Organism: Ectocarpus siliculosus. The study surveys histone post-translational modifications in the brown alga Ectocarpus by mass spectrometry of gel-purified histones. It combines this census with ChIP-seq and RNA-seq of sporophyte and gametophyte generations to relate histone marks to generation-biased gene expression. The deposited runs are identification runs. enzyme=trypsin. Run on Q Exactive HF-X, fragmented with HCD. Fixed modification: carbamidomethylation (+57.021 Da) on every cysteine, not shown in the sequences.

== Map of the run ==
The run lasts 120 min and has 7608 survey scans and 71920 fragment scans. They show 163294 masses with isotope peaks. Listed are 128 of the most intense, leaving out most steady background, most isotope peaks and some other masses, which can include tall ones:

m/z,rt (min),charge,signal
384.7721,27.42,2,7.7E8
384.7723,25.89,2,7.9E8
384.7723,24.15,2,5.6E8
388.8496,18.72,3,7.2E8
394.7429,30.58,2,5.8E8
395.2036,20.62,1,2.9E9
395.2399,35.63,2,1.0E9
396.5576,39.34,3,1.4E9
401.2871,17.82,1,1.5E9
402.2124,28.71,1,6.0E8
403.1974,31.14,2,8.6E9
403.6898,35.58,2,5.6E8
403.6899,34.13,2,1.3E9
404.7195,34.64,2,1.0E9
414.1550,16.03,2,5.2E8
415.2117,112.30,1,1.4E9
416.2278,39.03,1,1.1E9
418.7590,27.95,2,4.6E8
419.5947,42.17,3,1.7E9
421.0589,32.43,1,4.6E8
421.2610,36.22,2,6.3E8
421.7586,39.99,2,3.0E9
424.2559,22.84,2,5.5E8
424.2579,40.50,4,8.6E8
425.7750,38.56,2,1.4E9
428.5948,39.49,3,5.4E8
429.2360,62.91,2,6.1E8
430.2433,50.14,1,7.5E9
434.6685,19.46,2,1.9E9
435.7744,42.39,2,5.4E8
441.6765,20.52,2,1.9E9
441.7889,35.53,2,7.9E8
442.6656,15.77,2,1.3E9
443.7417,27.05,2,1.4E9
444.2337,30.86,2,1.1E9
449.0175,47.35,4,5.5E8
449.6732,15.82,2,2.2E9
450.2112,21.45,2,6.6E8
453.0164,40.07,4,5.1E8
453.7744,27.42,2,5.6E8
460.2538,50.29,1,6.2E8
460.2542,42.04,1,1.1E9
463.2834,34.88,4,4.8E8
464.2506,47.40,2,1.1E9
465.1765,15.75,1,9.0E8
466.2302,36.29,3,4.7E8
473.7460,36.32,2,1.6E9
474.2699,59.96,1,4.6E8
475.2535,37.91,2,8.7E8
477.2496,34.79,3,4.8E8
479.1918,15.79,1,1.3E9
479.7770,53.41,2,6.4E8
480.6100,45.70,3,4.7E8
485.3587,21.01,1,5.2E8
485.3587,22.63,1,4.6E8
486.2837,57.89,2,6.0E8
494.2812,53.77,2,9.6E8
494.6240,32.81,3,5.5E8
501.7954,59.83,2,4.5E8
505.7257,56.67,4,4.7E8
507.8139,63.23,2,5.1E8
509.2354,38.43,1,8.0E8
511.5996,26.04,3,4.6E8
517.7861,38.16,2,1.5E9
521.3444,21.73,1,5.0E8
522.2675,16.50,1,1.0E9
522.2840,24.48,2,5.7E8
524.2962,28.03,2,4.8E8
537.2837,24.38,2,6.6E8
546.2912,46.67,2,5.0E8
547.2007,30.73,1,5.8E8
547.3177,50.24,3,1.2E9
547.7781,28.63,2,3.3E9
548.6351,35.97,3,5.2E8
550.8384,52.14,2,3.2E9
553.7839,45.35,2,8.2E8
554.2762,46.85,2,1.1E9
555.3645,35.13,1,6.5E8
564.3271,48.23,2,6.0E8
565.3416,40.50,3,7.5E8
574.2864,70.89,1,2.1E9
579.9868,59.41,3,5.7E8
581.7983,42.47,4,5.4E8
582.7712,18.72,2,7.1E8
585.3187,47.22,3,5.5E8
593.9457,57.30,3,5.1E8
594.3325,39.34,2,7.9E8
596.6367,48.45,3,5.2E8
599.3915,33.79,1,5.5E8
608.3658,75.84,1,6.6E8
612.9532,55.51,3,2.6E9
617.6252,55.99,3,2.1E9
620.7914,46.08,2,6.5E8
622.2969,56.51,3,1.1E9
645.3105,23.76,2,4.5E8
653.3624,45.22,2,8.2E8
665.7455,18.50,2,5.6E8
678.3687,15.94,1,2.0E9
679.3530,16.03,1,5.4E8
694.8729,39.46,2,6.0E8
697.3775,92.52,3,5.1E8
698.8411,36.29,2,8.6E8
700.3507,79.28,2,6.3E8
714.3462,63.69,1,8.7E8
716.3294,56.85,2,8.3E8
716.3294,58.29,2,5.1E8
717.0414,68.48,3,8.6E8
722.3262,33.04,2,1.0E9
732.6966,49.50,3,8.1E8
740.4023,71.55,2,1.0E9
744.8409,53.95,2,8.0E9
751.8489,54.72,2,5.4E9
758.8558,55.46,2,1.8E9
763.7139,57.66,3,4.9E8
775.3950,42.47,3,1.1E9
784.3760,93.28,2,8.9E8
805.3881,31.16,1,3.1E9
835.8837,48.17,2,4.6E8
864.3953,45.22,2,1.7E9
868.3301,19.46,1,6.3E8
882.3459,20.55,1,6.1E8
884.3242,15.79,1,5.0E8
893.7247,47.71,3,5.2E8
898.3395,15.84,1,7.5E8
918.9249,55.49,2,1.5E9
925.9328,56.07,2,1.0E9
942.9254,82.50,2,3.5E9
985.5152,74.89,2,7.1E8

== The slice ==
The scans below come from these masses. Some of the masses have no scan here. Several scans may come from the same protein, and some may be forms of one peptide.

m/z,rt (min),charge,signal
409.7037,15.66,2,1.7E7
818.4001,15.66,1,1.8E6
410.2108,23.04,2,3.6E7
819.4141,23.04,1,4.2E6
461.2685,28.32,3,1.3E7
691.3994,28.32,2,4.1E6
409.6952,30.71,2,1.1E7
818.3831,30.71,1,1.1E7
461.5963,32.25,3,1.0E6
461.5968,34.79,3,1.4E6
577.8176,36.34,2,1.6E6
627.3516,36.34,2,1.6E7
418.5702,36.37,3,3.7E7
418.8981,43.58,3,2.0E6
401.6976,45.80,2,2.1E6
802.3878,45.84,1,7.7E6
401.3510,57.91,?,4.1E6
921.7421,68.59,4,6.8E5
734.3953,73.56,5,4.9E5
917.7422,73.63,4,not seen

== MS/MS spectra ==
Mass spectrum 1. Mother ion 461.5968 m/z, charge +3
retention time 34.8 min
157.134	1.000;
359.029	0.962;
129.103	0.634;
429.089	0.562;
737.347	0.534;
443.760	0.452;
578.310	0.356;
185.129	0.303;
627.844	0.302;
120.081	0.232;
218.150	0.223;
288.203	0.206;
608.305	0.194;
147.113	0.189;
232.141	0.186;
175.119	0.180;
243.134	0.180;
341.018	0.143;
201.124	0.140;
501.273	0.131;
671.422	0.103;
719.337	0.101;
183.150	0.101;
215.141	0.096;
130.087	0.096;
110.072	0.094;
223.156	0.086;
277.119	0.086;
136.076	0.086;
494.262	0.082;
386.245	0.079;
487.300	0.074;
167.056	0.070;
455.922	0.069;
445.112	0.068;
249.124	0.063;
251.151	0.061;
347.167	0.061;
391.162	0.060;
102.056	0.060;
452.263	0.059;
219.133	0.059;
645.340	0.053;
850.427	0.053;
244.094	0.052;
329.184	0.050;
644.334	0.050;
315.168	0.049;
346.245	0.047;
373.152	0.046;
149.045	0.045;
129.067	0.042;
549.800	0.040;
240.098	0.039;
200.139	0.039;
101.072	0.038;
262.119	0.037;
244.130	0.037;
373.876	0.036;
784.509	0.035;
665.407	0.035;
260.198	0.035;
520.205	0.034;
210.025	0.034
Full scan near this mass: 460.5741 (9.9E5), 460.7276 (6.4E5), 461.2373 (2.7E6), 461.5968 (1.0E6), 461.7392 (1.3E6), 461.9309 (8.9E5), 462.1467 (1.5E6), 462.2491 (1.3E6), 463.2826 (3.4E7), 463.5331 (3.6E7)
Peak labels: 175.119 [y1] | 288.203 [y2] | 386.245 [y6 2+] | 443.760 [y7 2+] | 501.273 [y8 2+] | 549.800 [y9 2+] | 578.310 [y10 2+] | 627.844 [y11 2+] | 455.922 [p-NH3 3+] | 102.056 [imm. E]
Possible identities:
1. KVGPN[Deamidated]DRVVELR [0.99]

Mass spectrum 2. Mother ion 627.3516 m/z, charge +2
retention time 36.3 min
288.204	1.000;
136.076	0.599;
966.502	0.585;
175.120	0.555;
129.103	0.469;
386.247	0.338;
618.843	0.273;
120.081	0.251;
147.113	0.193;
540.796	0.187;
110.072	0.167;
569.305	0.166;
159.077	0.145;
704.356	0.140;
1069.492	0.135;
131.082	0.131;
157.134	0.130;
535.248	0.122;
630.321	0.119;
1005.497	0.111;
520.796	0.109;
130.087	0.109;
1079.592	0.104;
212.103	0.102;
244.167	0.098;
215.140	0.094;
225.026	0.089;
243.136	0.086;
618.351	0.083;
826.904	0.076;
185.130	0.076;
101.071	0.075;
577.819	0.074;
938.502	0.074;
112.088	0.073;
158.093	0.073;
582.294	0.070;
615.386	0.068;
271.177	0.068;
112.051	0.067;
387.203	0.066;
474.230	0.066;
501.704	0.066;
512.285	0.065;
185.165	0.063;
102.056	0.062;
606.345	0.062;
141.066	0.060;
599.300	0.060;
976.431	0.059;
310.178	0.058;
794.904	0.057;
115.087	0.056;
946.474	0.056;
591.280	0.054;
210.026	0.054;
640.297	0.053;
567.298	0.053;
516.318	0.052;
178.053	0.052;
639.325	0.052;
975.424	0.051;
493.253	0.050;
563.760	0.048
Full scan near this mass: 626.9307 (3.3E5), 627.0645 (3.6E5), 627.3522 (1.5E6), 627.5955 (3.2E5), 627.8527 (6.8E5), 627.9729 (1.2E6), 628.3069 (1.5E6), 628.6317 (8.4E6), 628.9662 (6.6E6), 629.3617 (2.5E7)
Compared with scan 1, this peptide measures about 129.08 Da lighter. Shared peaks include scan 1's y1, y2 and y6 2+.
Peak labels: 175.120 [y1] | 288.204 [y2] | 516.318 [y4] | 615.386 [y5] | 386.247 [y6 2+] | 577.819 [y10 2+] | 639.325 [b6] | 966.502 [b9] | 1079.592 [b10] | 158.093 [y1-NH3] | 271.177 [y2-NH3] | 540.796 [y9-NH3 2+] | 569.305 [y10-NH3 2+] | 129.103 [a2] | 938.502 [a9] | 618.351 [p-H2O 2+] | 618.843 [p-NH3 2+] | 212.103 [int. PN] | 215.140 [int. EL-CO] | 243.136 [int. EL] | 102.056 [imm. E] | 112.088 [imm. R-NH3]
Possible identities:
1. VGPNDRVVELR [0.99]

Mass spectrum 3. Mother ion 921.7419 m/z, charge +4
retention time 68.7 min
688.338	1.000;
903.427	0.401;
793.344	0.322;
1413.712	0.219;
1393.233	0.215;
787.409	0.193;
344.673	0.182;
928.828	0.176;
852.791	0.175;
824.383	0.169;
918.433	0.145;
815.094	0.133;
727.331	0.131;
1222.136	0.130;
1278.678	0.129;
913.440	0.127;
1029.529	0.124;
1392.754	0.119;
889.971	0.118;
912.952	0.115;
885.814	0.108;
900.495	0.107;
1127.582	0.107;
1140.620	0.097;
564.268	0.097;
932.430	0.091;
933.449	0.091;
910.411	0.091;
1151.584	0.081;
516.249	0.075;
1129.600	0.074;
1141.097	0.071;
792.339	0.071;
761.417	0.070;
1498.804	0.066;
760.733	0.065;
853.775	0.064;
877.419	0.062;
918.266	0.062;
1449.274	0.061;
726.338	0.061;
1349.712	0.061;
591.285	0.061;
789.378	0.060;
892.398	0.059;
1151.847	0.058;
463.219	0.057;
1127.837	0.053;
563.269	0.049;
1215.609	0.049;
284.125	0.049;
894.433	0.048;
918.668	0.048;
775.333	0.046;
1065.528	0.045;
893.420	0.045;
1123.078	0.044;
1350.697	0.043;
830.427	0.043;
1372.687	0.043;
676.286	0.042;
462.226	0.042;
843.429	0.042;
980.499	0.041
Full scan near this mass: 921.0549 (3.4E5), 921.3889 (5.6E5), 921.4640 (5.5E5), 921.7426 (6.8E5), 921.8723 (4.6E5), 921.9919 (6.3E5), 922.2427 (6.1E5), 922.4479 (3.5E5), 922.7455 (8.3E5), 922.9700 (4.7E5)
Peak labels: 591.285 [y6] | 688.338 [y7] | 344.673 [y7 2+] | 787.409 [y8] | 900.495 [y9] | 1029.529 [y10] | 980.499 [y18 2+] | 1140.620 [b20 2+] | 760.733 [b20 3+] | 1222.136 [b21 2+] | 815.094 [b21 3+] | 1278.678 [b22 2+] | 852.791 [b22 3+] | 885.814 [b23 3+] | 1392.754 [b24 2+] | 928.828 [b24 3+] | 1449.274 [b25 2+] | 1498.804 [b26 2+] | 516.249 [y5-H2O] | 1349.712 [y25-NH3 2+]
Possible identities:
1. VVELRKPM[Oxidation]GLVLEEDERGNVYIVEIVPGSNASR [0.90]

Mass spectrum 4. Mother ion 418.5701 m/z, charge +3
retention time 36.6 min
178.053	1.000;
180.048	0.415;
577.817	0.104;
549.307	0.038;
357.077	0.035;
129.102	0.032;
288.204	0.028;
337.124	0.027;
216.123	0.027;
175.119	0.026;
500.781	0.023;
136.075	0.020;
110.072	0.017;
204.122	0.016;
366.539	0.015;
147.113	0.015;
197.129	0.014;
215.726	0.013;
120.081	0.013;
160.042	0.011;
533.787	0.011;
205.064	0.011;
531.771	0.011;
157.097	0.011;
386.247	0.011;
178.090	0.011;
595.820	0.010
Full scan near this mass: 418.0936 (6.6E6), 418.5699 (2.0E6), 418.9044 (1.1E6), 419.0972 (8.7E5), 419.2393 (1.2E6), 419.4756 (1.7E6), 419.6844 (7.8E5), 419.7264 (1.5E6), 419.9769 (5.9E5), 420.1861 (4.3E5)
The same neutral mass as scan 2, at another charge and at about the same time. Recurring here: scan 2's y1, y2, y6 2+ and y10 2+.
Peak labels: 175.119 [y1] | 288.204 [y2] | 386.247 [y6 2+] | 500.781 [y8 2+] | 549.307 [y9 2+] | 366.539 [y9 3+] | 577.817 [y10 2+] | 157.097 [b2] | 129.102 [a2]
Possible identities:
1. VGPNDRVVELR [0.90]

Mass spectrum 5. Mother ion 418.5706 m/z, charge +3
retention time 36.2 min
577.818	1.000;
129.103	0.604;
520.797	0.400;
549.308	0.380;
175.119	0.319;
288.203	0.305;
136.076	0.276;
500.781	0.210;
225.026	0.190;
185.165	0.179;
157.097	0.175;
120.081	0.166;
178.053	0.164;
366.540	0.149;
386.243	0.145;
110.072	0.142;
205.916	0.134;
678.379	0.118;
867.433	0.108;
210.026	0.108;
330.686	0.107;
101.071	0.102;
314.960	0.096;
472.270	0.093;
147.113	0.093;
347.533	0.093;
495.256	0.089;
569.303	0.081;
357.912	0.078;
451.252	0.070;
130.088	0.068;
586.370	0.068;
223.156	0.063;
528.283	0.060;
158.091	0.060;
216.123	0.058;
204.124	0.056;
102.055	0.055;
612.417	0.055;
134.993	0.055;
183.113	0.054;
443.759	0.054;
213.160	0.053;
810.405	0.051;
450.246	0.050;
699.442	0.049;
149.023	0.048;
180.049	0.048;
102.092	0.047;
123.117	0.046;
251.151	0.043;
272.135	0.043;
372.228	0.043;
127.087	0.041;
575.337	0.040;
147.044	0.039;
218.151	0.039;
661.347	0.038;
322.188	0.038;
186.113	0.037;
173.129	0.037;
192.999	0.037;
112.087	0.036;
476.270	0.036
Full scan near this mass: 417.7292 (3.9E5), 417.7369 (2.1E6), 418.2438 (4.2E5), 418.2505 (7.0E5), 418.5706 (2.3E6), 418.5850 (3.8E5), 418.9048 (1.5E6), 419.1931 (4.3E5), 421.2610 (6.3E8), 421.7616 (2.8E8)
Same neutral mass as scan 2, at another charge and at about the same time. Shared peaks include scan 2's y1, y2, y6 2+ and y10 2+.
Peak labels: 175.119 [y1] | 288.203 [y2] | 386.243 [y6 2+] | 443.759 [y7 2+] | 500.781 [y8 2+] | 549.308 [y9 2+] | 366.540 [y9 3+] | 577.818 [y10 2+] | 157.097 [b2] | 158.091 [y1-NH3] | 569.303 [y10-NH3 2+] | 129.103 [a2] | 272.135 [int. DR] | 102.055 [imm. E] | 112.087 [imm. R-NH3]
Possible identities:
1. VGPNDRVVELR [0.99]

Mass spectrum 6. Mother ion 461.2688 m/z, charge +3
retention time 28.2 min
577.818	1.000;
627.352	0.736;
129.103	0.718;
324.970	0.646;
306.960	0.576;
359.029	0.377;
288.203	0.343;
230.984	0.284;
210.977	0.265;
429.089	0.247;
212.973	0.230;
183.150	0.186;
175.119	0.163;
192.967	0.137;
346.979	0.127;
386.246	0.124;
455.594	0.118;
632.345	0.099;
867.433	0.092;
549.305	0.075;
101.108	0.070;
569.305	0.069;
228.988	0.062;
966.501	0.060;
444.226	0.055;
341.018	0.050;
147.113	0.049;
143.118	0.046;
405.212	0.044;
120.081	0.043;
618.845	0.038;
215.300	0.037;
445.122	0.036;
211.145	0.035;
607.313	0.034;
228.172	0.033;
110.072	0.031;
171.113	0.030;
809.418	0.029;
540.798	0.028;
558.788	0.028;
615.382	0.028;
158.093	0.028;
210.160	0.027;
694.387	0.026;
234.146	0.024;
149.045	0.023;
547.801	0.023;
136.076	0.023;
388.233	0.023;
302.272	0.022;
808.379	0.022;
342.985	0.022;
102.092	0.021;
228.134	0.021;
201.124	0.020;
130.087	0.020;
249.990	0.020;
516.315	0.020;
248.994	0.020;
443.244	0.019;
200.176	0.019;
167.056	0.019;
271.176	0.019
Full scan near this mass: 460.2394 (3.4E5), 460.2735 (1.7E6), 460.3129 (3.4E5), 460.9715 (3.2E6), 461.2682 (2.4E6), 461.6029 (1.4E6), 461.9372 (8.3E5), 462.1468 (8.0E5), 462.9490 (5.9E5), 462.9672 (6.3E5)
Against scan 1, the neutral mass is about 0.98 Da lighter. The peaks in common include that scan's y1, y2 and y6 2+. Shifted by that mass, divided by the ion's charge: that scan's y9 2+ to 549.305, y10 2+ to 577.818, y11 2+ to 627.352.
Peak labels: 175.119 [y1] | 288.203 [y2] | 516.315 [y4] | 615.382 [y5] | 386.246 [y6 2+] | 549.305 [y9 2+] | 577.818 [y10 2+] | 627.352 [y11 2+] | 228.172 [b2] | 547.801 [b10 2+] | 158.093 [y1-NH3] | 271.176 [y2-NH3] | 540.798 [y9-NH3 2+] | 569.305 [y10-NH3 2+] | 618.845 [y11-NH3 2+] | 210.160 [b2-H2O] | 211.145 [b2-NH3] | 101.108 [a1] | 200.176 [a2] | 455.594 [p-NH3 3+]
Possible identities:
1. KVGPNDRVVELR [0.99]

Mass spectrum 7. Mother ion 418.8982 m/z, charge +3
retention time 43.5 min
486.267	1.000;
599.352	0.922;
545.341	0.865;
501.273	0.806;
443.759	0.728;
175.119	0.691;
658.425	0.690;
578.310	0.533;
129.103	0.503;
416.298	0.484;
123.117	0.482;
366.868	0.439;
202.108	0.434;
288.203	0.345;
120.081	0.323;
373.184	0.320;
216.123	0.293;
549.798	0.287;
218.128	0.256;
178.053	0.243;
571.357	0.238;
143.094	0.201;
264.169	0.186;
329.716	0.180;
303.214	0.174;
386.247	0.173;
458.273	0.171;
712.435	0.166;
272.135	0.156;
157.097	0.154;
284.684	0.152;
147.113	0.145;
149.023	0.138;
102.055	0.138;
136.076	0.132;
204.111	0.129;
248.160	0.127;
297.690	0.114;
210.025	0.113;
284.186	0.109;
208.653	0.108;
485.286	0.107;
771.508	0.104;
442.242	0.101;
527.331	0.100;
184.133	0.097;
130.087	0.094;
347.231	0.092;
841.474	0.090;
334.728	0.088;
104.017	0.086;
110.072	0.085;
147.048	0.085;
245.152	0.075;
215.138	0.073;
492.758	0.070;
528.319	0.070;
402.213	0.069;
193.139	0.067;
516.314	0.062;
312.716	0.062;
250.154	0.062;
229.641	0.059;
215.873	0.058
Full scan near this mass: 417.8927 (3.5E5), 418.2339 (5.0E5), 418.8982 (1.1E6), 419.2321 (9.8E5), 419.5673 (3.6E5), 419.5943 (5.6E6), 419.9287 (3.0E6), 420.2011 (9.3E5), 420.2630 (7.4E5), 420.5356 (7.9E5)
Relative to scan 5, this peptide measures about 0.98 Da heavier. Shared peaks include scan 5's b2, y1, y2, y6 2+ and y7 2+. Shifted by that mass, divided by the ion's charge: that scan's y8 2+ to 501.273, y9 2+ to 549.798, y9 3+ to 366.868, y10 2+ to 578.310.
Peak labels: 175.119 [y1] | 288.203 [y2] | 516.314 [y4] | 386.247 [y6 2+] | 443.759 [y7 2+] | 501.273 [y8 2+] | 549.798 [y9 2+] | 366.868 [y9 3+] | 578.310 [y10 2+] | 157.097 [b2] | 492.758 [y8-NH3 2+] | 129.103 [a2] | 102.055 [imm. E]
Possible identities:
1. VGPN[Deamidated]DRVVELR [0.99]

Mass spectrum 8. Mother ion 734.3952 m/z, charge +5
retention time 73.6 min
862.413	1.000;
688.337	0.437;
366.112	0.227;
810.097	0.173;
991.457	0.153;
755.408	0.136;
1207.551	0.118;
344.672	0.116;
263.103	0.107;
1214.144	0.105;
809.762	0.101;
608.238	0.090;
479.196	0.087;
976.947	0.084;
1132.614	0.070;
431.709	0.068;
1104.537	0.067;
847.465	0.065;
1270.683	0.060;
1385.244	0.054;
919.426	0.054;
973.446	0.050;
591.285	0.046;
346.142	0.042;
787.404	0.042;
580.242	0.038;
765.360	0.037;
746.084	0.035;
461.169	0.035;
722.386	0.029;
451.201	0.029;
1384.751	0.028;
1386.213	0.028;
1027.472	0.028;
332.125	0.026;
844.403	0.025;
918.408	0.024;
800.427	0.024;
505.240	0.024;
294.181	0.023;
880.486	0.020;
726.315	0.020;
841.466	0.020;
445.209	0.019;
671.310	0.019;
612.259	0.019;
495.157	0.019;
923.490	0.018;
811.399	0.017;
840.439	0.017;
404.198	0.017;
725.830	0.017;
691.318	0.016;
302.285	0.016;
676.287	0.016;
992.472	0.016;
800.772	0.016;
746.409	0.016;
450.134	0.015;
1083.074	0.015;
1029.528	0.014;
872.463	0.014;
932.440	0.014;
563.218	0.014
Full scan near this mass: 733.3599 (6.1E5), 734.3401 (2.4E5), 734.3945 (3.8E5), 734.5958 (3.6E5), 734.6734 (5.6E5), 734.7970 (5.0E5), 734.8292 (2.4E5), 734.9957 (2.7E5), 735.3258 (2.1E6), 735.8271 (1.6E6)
Compared with scan 3, this peptide measures about 16.00 Da lighter. Shared peaks include scan 3's y6, y7, y7 2+, y8 and y10. Moved by the same mass, divided by the ion's charge: that scan's b20 2+ to 1132.614, b20 3+ to 755.408, b21 2+ to 1214.144, b21 3+ to 809.762, b22 2+ to 1270.683.
Peak labels: 591.285 [y6] | 688.337 [y7] | 344.672 [y7 2+] | 787.404 [y8] | 1029.528 [y10] | 1083.074 [b19 2+] | 722.386 [b19 3+] | 1132.614 [b20 2+] | 755.408 [b20 3+] | 1214.144 [b21 2+] | 809.762 [b21 3+] | 1270.683 [b22 2+] | 847.465 [b22 3+] | 880.486 [b23 3+] | 1384.751 [b24 2+] | 923.490 [b24 3+] | 671.310 [y7-NH3] | 800.427 [y15-H2O 2+] | 810.097 [b21 3+ isotope] | 1385.244 [b24 2+ isotope]
Possible identities:
1. VVELRKPMGLVLEEDERGNVYIVEIVPGSNASR [0.90]

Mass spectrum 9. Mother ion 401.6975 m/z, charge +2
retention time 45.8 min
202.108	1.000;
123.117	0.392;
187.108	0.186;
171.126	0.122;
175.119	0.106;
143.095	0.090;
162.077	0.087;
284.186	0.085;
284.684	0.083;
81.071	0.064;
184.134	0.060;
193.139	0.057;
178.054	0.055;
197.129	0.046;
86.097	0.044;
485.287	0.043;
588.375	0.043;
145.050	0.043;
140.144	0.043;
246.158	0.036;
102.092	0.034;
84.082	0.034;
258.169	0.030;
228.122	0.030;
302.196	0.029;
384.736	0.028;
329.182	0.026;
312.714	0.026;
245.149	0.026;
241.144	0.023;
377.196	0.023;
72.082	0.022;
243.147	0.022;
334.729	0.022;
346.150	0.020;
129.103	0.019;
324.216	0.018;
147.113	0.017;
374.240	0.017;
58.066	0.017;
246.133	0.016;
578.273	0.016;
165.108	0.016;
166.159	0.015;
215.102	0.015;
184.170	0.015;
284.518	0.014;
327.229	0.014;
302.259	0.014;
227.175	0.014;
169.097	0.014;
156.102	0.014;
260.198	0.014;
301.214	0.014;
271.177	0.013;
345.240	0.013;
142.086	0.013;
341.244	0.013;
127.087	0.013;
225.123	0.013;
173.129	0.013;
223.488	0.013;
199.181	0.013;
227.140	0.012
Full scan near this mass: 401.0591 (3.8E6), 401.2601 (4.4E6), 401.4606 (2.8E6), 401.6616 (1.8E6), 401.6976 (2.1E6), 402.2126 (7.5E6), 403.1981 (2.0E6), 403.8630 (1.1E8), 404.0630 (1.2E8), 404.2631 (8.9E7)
Peak labels: 175.119 [y1] | 246.158 [y2] | 377.196 [y3] | 578.273 [y5] | 225.123 [b2] | 197.129 [a2] | 86.097 [imm. L/I]
Possible identities:
1. [Gln->pyro-Glu]-QLSNMAR [0.90]

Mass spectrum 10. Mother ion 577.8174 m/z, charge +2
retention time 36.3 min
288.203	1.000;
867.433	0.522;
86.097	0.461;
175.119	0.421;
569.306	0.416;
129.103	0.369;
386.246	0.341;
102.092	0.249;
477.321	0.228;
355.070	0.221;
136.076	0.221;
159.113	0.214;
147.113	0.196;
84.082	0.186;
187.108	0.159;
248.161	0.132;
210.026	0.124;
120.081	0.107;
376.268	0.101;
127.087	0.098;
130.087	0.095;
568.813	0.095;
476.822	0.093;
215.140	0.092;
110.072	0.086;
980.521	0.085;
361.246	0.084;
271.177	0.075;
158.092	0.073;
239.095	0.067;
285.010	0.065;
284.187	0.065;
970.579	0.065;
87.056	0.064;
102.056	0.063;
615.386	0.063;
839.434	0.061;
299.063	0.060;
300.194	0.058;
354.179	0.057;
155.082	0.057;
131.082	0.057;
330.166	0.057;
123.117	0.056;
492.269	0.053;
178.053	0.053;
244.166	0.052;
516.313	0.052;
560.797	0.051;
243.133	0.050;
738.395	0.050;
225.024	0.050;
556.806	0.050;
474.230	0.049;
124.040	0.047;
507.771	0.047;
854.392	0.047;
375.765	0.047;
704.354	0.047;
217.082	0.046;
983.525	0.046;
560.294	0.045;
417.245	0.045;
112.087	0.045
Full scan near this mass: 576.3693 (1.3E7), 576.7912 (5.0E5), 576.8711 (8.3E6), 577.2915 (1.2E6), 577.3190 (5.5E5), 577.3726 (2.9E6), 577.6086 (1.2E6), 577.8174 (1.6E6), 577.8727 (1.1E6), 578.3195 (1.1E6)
Relative to scan 4, the neutral mass is about 99.07 Da lighter. The two peak together, so the shorter may have broken off the longer in the ion source. Shared peaks include that scan's y1, y2 and y6 2+.
Peak labels: 175.119 [y1] | 288.203 [y2] | 417.245 [y3] | 516.313 [y4] | 615.386 [y5] | 386.246 [y6 2+] | 155.082 [b2] | 738.395 [b7] | 867.433 [b8] | 980.521 [b9] | 158.092 [y1-NH3] | 271.177 [y2-NH3] | 983.525 [y8-NH3] | 492.269 [y8-NH3 2+] | 127.087 [a2] | 839.434 [a8] | 568.813 [p-H2O 2+] | 569.306 [p-NH3 2+] | 215.140 [int. EL-CO] | 243.133 [int. EL] | 86.097 [imm. L/I] | 87.056 [imm. N] | 102.056 [imm. E] | 112.087 [imm. R-NH3]
Possible identities:
1. GPNDRVVELR [0.99]

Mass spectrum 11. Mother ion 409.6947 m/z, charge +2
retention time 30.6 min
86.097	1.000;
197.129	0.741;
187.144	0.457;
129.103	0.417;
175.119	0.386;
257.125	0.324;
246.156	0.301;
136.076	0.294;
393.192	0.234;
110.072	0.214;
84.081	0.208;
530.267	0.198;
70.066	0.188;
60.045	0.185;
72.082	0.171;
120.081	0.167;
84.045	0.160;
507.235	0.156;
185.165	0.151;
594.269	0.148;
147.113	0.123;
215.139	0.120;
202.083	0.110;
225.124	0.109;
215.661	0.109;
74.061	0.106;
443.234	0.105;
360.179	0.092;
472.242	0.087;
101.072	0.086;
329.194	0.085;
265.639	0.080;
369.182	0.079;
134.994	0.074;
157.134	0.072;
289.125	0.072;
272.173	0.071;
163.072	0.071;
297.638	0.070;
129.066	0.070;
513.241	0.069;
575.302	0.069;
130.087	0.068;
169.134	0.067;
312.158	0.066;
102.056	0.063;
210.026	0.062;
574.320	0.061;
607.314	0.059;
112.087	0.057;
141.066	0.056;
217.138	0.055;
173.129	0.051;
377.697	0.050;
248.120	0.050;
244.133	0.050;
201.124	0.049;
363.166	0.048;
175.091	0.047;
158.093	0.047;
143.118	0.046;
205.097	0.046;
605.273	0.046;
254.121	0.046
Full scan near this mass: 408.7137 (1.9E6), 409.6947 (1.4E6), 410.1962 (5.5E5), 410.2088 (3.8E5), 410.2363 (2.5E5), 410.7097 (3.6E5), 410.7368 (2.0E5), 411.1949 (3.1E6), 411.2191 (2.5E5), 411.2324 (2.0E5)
Relative to scan 9, the neutral mass is about 15.99 Da heavier. The peaks in common include scan 9's b2, y1 and y2. Moved by the same mass: that scan's y3 to 393.192, y5 to 594.269.
Peak labels: 175.119 [y1] | 246.156 [y2] | 393.192 [y3] | 507.235 [y4] | 254.121 [y4 2+] | 594.269 [y5] | 297.638 [y5 2+] | 225.124 [b2] | 312.158 [b3] | 158.093 [y1-NH3] | 329.194 [y3-CH4SO] | 443.234 [y4-CH4SO] | 530.267 [y5-CH4SO] | 265.639 [y5-CH4SO 2+] | 289.125 [y5-NH3 2+] | 84.045 [a1] | 197.129 [a2] | 377.697 [p-CH4SO 2+] | 60.045 [imm. S] | 86.097 [imm. L/I] | 101.072 [imm. Q] | 112.087 [imm. R-NH3]
Possible identities:
1. [Gln->pyro-Glu]-QLSNM[Oxidation]AR [0.99]

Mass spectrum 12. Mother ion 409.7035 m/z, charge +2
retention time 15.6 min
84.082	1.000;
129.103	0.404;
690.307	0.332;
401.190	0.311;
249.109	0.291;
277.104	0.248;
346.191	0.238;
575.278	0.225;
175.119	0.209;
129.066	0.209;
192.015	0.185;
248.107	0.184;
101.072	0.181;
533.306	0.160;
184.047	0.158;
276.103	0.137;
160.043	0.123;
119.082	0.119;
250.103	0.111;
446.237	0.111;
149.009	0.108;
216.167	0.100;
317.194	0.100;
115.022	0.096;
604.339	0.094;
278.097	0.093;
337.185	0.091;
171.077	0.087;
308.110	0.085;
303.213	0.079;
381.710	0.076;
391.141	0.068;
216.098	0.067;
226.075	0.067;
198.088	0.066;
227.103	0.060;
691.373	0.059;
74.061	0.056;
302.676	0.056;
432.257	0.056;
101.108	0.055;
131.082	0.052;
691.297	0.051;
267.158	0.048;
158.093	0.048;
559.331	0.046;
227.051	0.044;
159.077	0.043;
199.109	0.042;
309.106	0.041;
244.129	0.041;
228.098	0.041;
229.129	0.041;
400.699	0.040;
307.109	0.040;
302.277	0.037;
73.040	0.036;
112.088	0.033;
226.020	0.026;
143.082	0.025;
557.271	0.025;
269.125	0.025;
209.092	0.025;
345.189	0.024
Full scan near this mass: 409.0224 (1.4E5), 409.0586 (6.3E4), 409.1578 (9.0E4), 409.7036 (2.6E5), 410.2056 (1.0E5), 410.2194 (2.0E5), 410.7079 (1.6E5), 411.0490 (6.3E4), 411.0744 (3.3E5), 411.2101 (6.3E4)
Peak labels: 175.119 [y1] | 317.194 [y3] | 446.237 [y4] | 575.278 [y5] | 690.307 [y6] | 244.129 [b2] | 158.093 [y1-NH3] | 229.129 [y2-NH3] | 557.271 [y5-H2O] | 227.103 [b2-NH3] | 101.108 [a1] | 400.699 [p-H2O 2+] | 401.190 [p-NH3 2+] | 84.082 [imm. K-NH3] | 112.088 [imm. R-NH3]
Possible identities:
1. KDEEAAR [0.99]

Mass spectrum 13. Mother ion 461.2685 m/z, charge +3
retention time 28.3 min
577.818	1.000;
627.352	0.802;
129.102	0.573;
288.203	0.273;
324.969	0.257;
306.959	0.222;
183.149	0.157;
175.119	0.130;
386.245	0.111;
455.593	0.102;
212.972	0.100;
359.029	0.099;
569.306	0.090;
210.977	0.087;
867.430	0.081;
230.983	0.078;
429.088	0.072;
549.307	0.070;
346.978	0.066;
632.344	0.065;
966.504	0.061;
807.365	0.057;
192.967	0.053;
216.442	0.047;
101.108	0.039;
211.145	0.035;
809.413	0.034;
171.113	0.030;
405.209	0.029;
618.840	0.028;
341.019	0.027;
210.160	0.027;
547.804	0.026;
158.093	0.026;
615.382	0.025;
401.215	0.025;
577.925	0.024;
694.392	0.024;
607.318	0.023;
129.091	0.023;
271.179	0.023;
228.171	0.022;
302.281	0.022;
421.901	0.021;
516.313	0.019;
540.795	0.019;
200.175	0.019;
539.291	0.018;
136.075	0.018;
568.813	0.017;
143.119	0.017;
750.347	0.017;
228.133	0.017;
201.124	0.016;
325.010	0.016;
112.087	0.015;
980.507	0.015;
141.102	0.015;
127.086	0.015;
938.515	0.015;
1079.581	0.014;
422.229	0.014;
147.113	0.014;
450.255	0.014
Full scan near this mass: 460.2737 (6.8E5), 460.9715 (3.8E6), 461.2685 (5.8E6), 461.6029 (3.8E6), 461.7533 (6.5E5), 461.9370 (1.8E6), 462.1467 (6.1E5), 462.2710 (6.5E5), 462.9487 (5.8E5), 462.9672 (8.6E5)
The same precursor as scan 6 and at about the same time. Shared peaks include scan 6's y1, y2, y4, y5, y6 2+, y9 2+, y10 2+ and y11 2+.
Peak labels: 175.119 [y1] | 288.203 [y2] | 516.313 [y4] | 615.382 [y5] | 386.245 [y6 2+] | 549.307 [y9 2+] | 577.818 [y10 2+] | 627.352 [y11 2+] | 228.171 [b2] | 547.804 [b10 2+] | 158.093 [y1-NH3] | 271.179 [y2-NH3] | 540.795 [y9-NH3 2+] | 568.813 [y10-H2O 2+] | 569.306 [y10-NH3 2+] | 618.840 [y11-NH3 2+] | 210.160 [b2-H2O] | 211.145 [b2-NH3] | 539.291 [b10-NH3 2+] | 101.108 [a1] | 200.175 [a2] | 455.593 [p-NH3 3+] | 112.087 [imm. R-NH3]
Possible identities:
1. KVGPNDRVVELR [0.99]
Likely co-fragmented peptide: IGGYEPER [z=2] - 171.113 [b2] | 228.133 [b3] | 401.215 [y3] | 750.347 [y6] | 807.365 [y7]

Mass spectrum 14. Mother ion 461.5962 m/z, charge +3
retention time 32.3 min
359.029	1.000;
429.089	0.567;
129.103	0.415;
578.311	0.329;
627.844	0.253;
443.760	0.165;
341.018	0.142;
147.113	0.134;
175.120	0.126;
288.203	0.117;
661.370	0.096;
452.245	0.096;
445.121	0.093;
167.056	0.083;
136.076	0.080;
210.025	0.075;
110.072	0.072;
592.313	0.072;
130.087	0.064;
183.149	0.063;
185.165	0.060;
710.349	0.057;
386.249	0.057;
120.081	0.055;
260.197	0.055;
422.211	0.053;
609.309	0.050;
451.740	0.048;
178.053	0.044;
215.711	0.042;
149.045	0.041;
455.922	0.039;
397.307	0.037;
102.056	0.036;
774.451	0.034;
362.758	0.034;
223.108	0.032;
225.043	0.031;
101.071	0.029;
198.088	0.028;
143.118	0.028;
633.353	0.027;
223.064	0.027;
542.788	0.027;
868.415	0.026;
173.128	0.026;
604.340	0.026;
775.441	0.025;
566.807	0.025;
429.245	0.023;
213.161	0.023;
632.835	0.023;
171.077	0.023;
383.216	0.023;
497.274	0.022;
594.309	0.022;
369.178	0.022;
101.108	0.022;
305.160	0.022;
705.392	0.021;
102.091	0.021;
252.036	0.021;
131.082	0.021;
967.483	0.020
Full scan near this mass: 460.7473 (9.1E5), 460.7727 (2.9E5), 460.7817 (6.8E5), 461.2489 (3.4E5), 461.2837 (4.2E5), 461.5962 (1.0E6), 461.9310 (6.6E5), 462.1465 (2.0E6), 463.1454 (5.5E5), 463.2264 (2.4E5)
Same precursor as scan 1, but 3 min earlier. Shared peaks include scan 1's y1, y2, y6 2+, y7 2+, y10 2+ and y11 2+.
Peak labels: 175.120 [y1] | 288.203 [y2] | 386.249 [y6 2+] | 443.760 [y7 2+] | 578.311 [y10 2+] | 627.844 [y11 2+] | 497.274 [b5] | 101.108 [a1] | 455.922 [p-NH3 3+] | 369.178 [int. VGPN[Deamidated]] | 102.056 [imm. E]
Possible identities:
1. KVGPN[Deamidated]DRVVELR [0.98]

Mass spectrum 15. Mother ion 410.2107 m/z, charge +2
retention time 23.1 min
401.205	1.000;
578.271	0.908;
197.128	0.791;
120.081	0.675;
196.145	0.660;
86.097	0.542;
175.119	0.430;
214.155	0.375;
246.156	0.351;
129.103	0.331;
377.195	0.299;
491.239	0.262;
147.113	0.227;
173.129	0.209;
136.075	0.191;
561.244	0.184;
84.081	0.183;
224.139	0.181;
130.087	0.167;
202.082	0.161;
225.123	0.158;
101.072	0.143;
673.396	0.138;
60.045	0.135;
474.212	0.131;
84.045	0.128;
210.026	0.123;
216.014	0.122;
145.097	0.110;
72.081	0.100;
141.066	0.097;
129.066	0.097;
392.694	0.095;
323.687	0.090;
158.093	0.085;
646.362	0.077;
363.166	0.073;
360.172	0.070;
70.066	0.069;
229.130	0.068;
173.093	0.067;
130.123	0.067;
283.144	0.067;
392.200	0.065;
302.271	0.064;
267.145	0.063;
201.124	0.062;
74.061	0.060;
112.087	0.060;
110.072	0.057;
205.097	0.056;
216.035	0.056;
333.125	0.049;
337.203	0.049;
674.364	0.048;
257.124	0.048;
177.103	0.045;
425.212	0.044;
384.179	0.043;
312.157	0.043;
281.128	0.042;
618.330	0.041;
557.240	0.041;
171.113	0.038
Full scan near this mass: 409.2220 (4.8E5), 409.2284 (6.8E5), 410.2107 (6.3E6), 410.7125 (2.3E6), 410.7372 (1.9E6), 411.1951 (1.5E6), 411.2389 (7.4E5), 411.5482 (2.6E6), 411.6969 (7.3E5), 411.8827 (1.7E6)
Relative to scan 9, this peptide measures about 17.03 Da heavier. Shared peaks include scan 9's y1, y2, y3 and y5.
Peak labels: 175.119 [y1] | 246.156 [y2] | 377.195 [y3] | 491.239 [y4] | 578.271 [y5] | 158.093 [y1-NH3] | 229.130 [y2-NH3] | 360.172 [y3-NH3] | 474.212 [y4-NH3] | 561.244 [y5-NH3] | 281.128 [y5-NH3 2+] | 224.139 [b2-H2O] | 225.123 [b2-NH3] | 312.157 [b3-NH3] | 425.212 [b4-H2O] | 557.240 [b5-NH3] | 101.072 [a1] | 214.155 [a2] | 401.205 [p-H2O 2+] | 173.129 [int. LS-CO] | 201.124 [int. LS] | 202.082 [int. SN] | 333.125 [int. SNM] | 60.045 [imm. S] | 84.045 [imm. Q-NH3] | 86.097 [imm. L/I] | 112.087 [imm. R-NH3]
Possible identities:
1. QLSNMAR [0.99]

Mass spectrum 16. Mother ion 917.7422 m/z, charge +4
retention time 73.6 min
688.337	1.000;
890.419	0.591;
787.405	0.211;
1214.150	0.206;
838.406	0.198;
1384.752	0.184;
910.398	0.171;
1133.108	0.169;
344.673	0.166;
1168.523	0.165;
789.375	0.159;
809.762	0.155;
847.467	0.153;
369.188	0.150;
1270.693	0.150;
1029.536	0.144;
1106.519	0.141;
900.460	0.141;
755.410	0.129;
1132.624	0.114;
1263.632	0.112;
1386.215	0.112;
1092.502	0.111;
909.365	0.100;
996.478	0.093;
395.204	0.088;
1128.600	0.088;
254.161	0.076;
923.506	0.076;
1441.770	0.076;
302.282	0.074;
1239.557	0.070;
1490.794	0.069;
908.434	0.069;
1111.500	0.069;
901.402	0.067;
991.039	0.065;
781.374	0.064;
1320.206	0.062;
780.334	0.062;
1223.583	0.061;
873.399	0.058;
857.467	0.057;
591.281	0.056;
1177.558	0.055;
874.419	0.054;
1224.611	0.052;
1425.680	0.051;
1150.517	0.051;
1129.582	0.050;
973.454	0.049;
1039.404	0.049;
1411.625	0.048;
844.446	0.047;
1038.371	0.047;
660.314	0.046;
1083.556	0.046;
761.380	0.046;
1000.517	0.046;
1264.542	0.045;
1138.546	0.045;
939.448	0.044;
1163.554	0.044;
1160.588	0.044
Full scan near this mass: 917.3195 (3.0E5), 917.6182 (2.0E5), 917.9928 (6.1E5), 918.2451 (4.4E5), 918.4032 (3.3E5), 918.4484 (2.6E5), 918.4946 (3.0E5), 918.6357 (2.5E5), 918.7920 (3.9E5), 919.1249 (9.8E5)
The same neutral mass as scan 8, in a different charge state and at about the same time. Recurring here: scan 8's b22 3+, b24 2+, b24 3+, y6, y7, y7 2+, y8 and y10.
Peak labels: 591.281 [y6] | 688.337 [y7] | 344.673 [y7 2+] | 787.405 [y8] | 1029.536 [y10] | 1128.600 [y11] | 1132.624 [b20 2+] | 755.410 [b20 3+] | 1214.150 [b21 2+] | 809.762 [b21 3+] | 1270.693 [b22 2+] | 847.467 [b22 3+] | 1320.206 [b23 2+] | 1384.752 [b24 2+] | 923.506 [b24 3+] | 1490.794 [b26 2+]
Possible identities:
1. VVELRKPMGLVLEEDERGNVYIVEIVPGSNASR [0.90]

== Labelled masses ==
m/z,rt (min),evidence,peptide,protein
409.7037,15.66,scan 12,KDEEAAR,PDZ domain-containing protein (D8LTE7)
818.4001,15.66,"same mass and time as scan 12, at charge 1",KDEEAAR,PDZ domain-containing protein (D8LTE7)
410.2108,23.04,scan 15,QLSNMAR,PDZ domain-containing protein (D8LTE7)
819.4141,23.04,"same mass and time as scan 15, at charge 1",QLSNMAR,PDZ domain-containing protein (D8LTE7)
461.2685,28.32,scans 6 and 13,KVGPNDRVVELR,PDZ domain-containing protein (D8LTE7)
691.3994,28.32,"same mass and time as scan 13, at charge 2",KVGPNDRVVELR,PDZ domain-containing protein (D8LTE7)
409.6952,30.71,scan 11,[Gln->pyro-Glu]-QLSNM[Oxidation]AR,PDZ domain-containing protein (D8LTE7)
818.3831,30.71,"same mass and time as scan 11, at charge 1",[Gln->pyro-Glu]-QLSNM[Oxidation]AR,PDZ domain-containing protein (D8LTE7)
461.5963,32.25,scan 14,KVGPN[Deamidated]DRVVELR,PDZ domain-containing protein (D8LTE7)
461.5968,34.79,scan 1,KVGPN[Deamidated]DRVVELR,PDZ domain-containing protein (D8LTE7)
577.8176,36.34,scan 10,GPNDRVVELR,PDZ domain-containing protein (D8LTE7)
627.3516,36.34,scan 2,VGPNDRVVELR,PDZ domain-containing protein (D8LTE7)
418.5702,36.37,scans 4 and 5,VGPNDRVVELR,PDZ domain-containing protein (D8LTE7)
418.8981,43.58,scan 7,VGPN[Deamidated]DRVVELR,PDZ domain-containing protein (D8LTE7)
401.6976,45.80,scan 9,[Gln->pyro-Glu]-QLSNMAR,PDZ domain-containing protein (D8LTE7)
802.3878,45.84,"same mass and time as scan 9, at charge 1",[Gln->pyro-Glu]-QLSNMAR,PDZ domain-containing protein (D8LTE7)
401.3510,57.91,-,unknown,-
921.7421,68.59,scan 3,VVELRKPM[Oxidation]GLVLEEDERGNVYIVEIVPGSNASR,PDZ domain-containing protein (D8LTE7)
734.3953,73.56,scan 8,VVELRKPMGLVLEEDERGNVYIVEIVPGSNASR,PDZ domain-containing protein (D8LTE7)
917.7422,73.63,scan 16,VVELRKPMGLVLEEDERGNVYIVEIVPGSNASR,PDZ domain-containing protein (D8LTE7)

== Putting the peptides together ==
- Scans 1, 2, 3, 4, 5, 6, 7, 8, 9, 10, 11, 12, 13, 14, 15 and 16: 6 peptides of PDZ domain-containing protein (Esi_0082_0088, D8LTE7). These scans cover residues 60-73 and 77-116 of its 218 residues.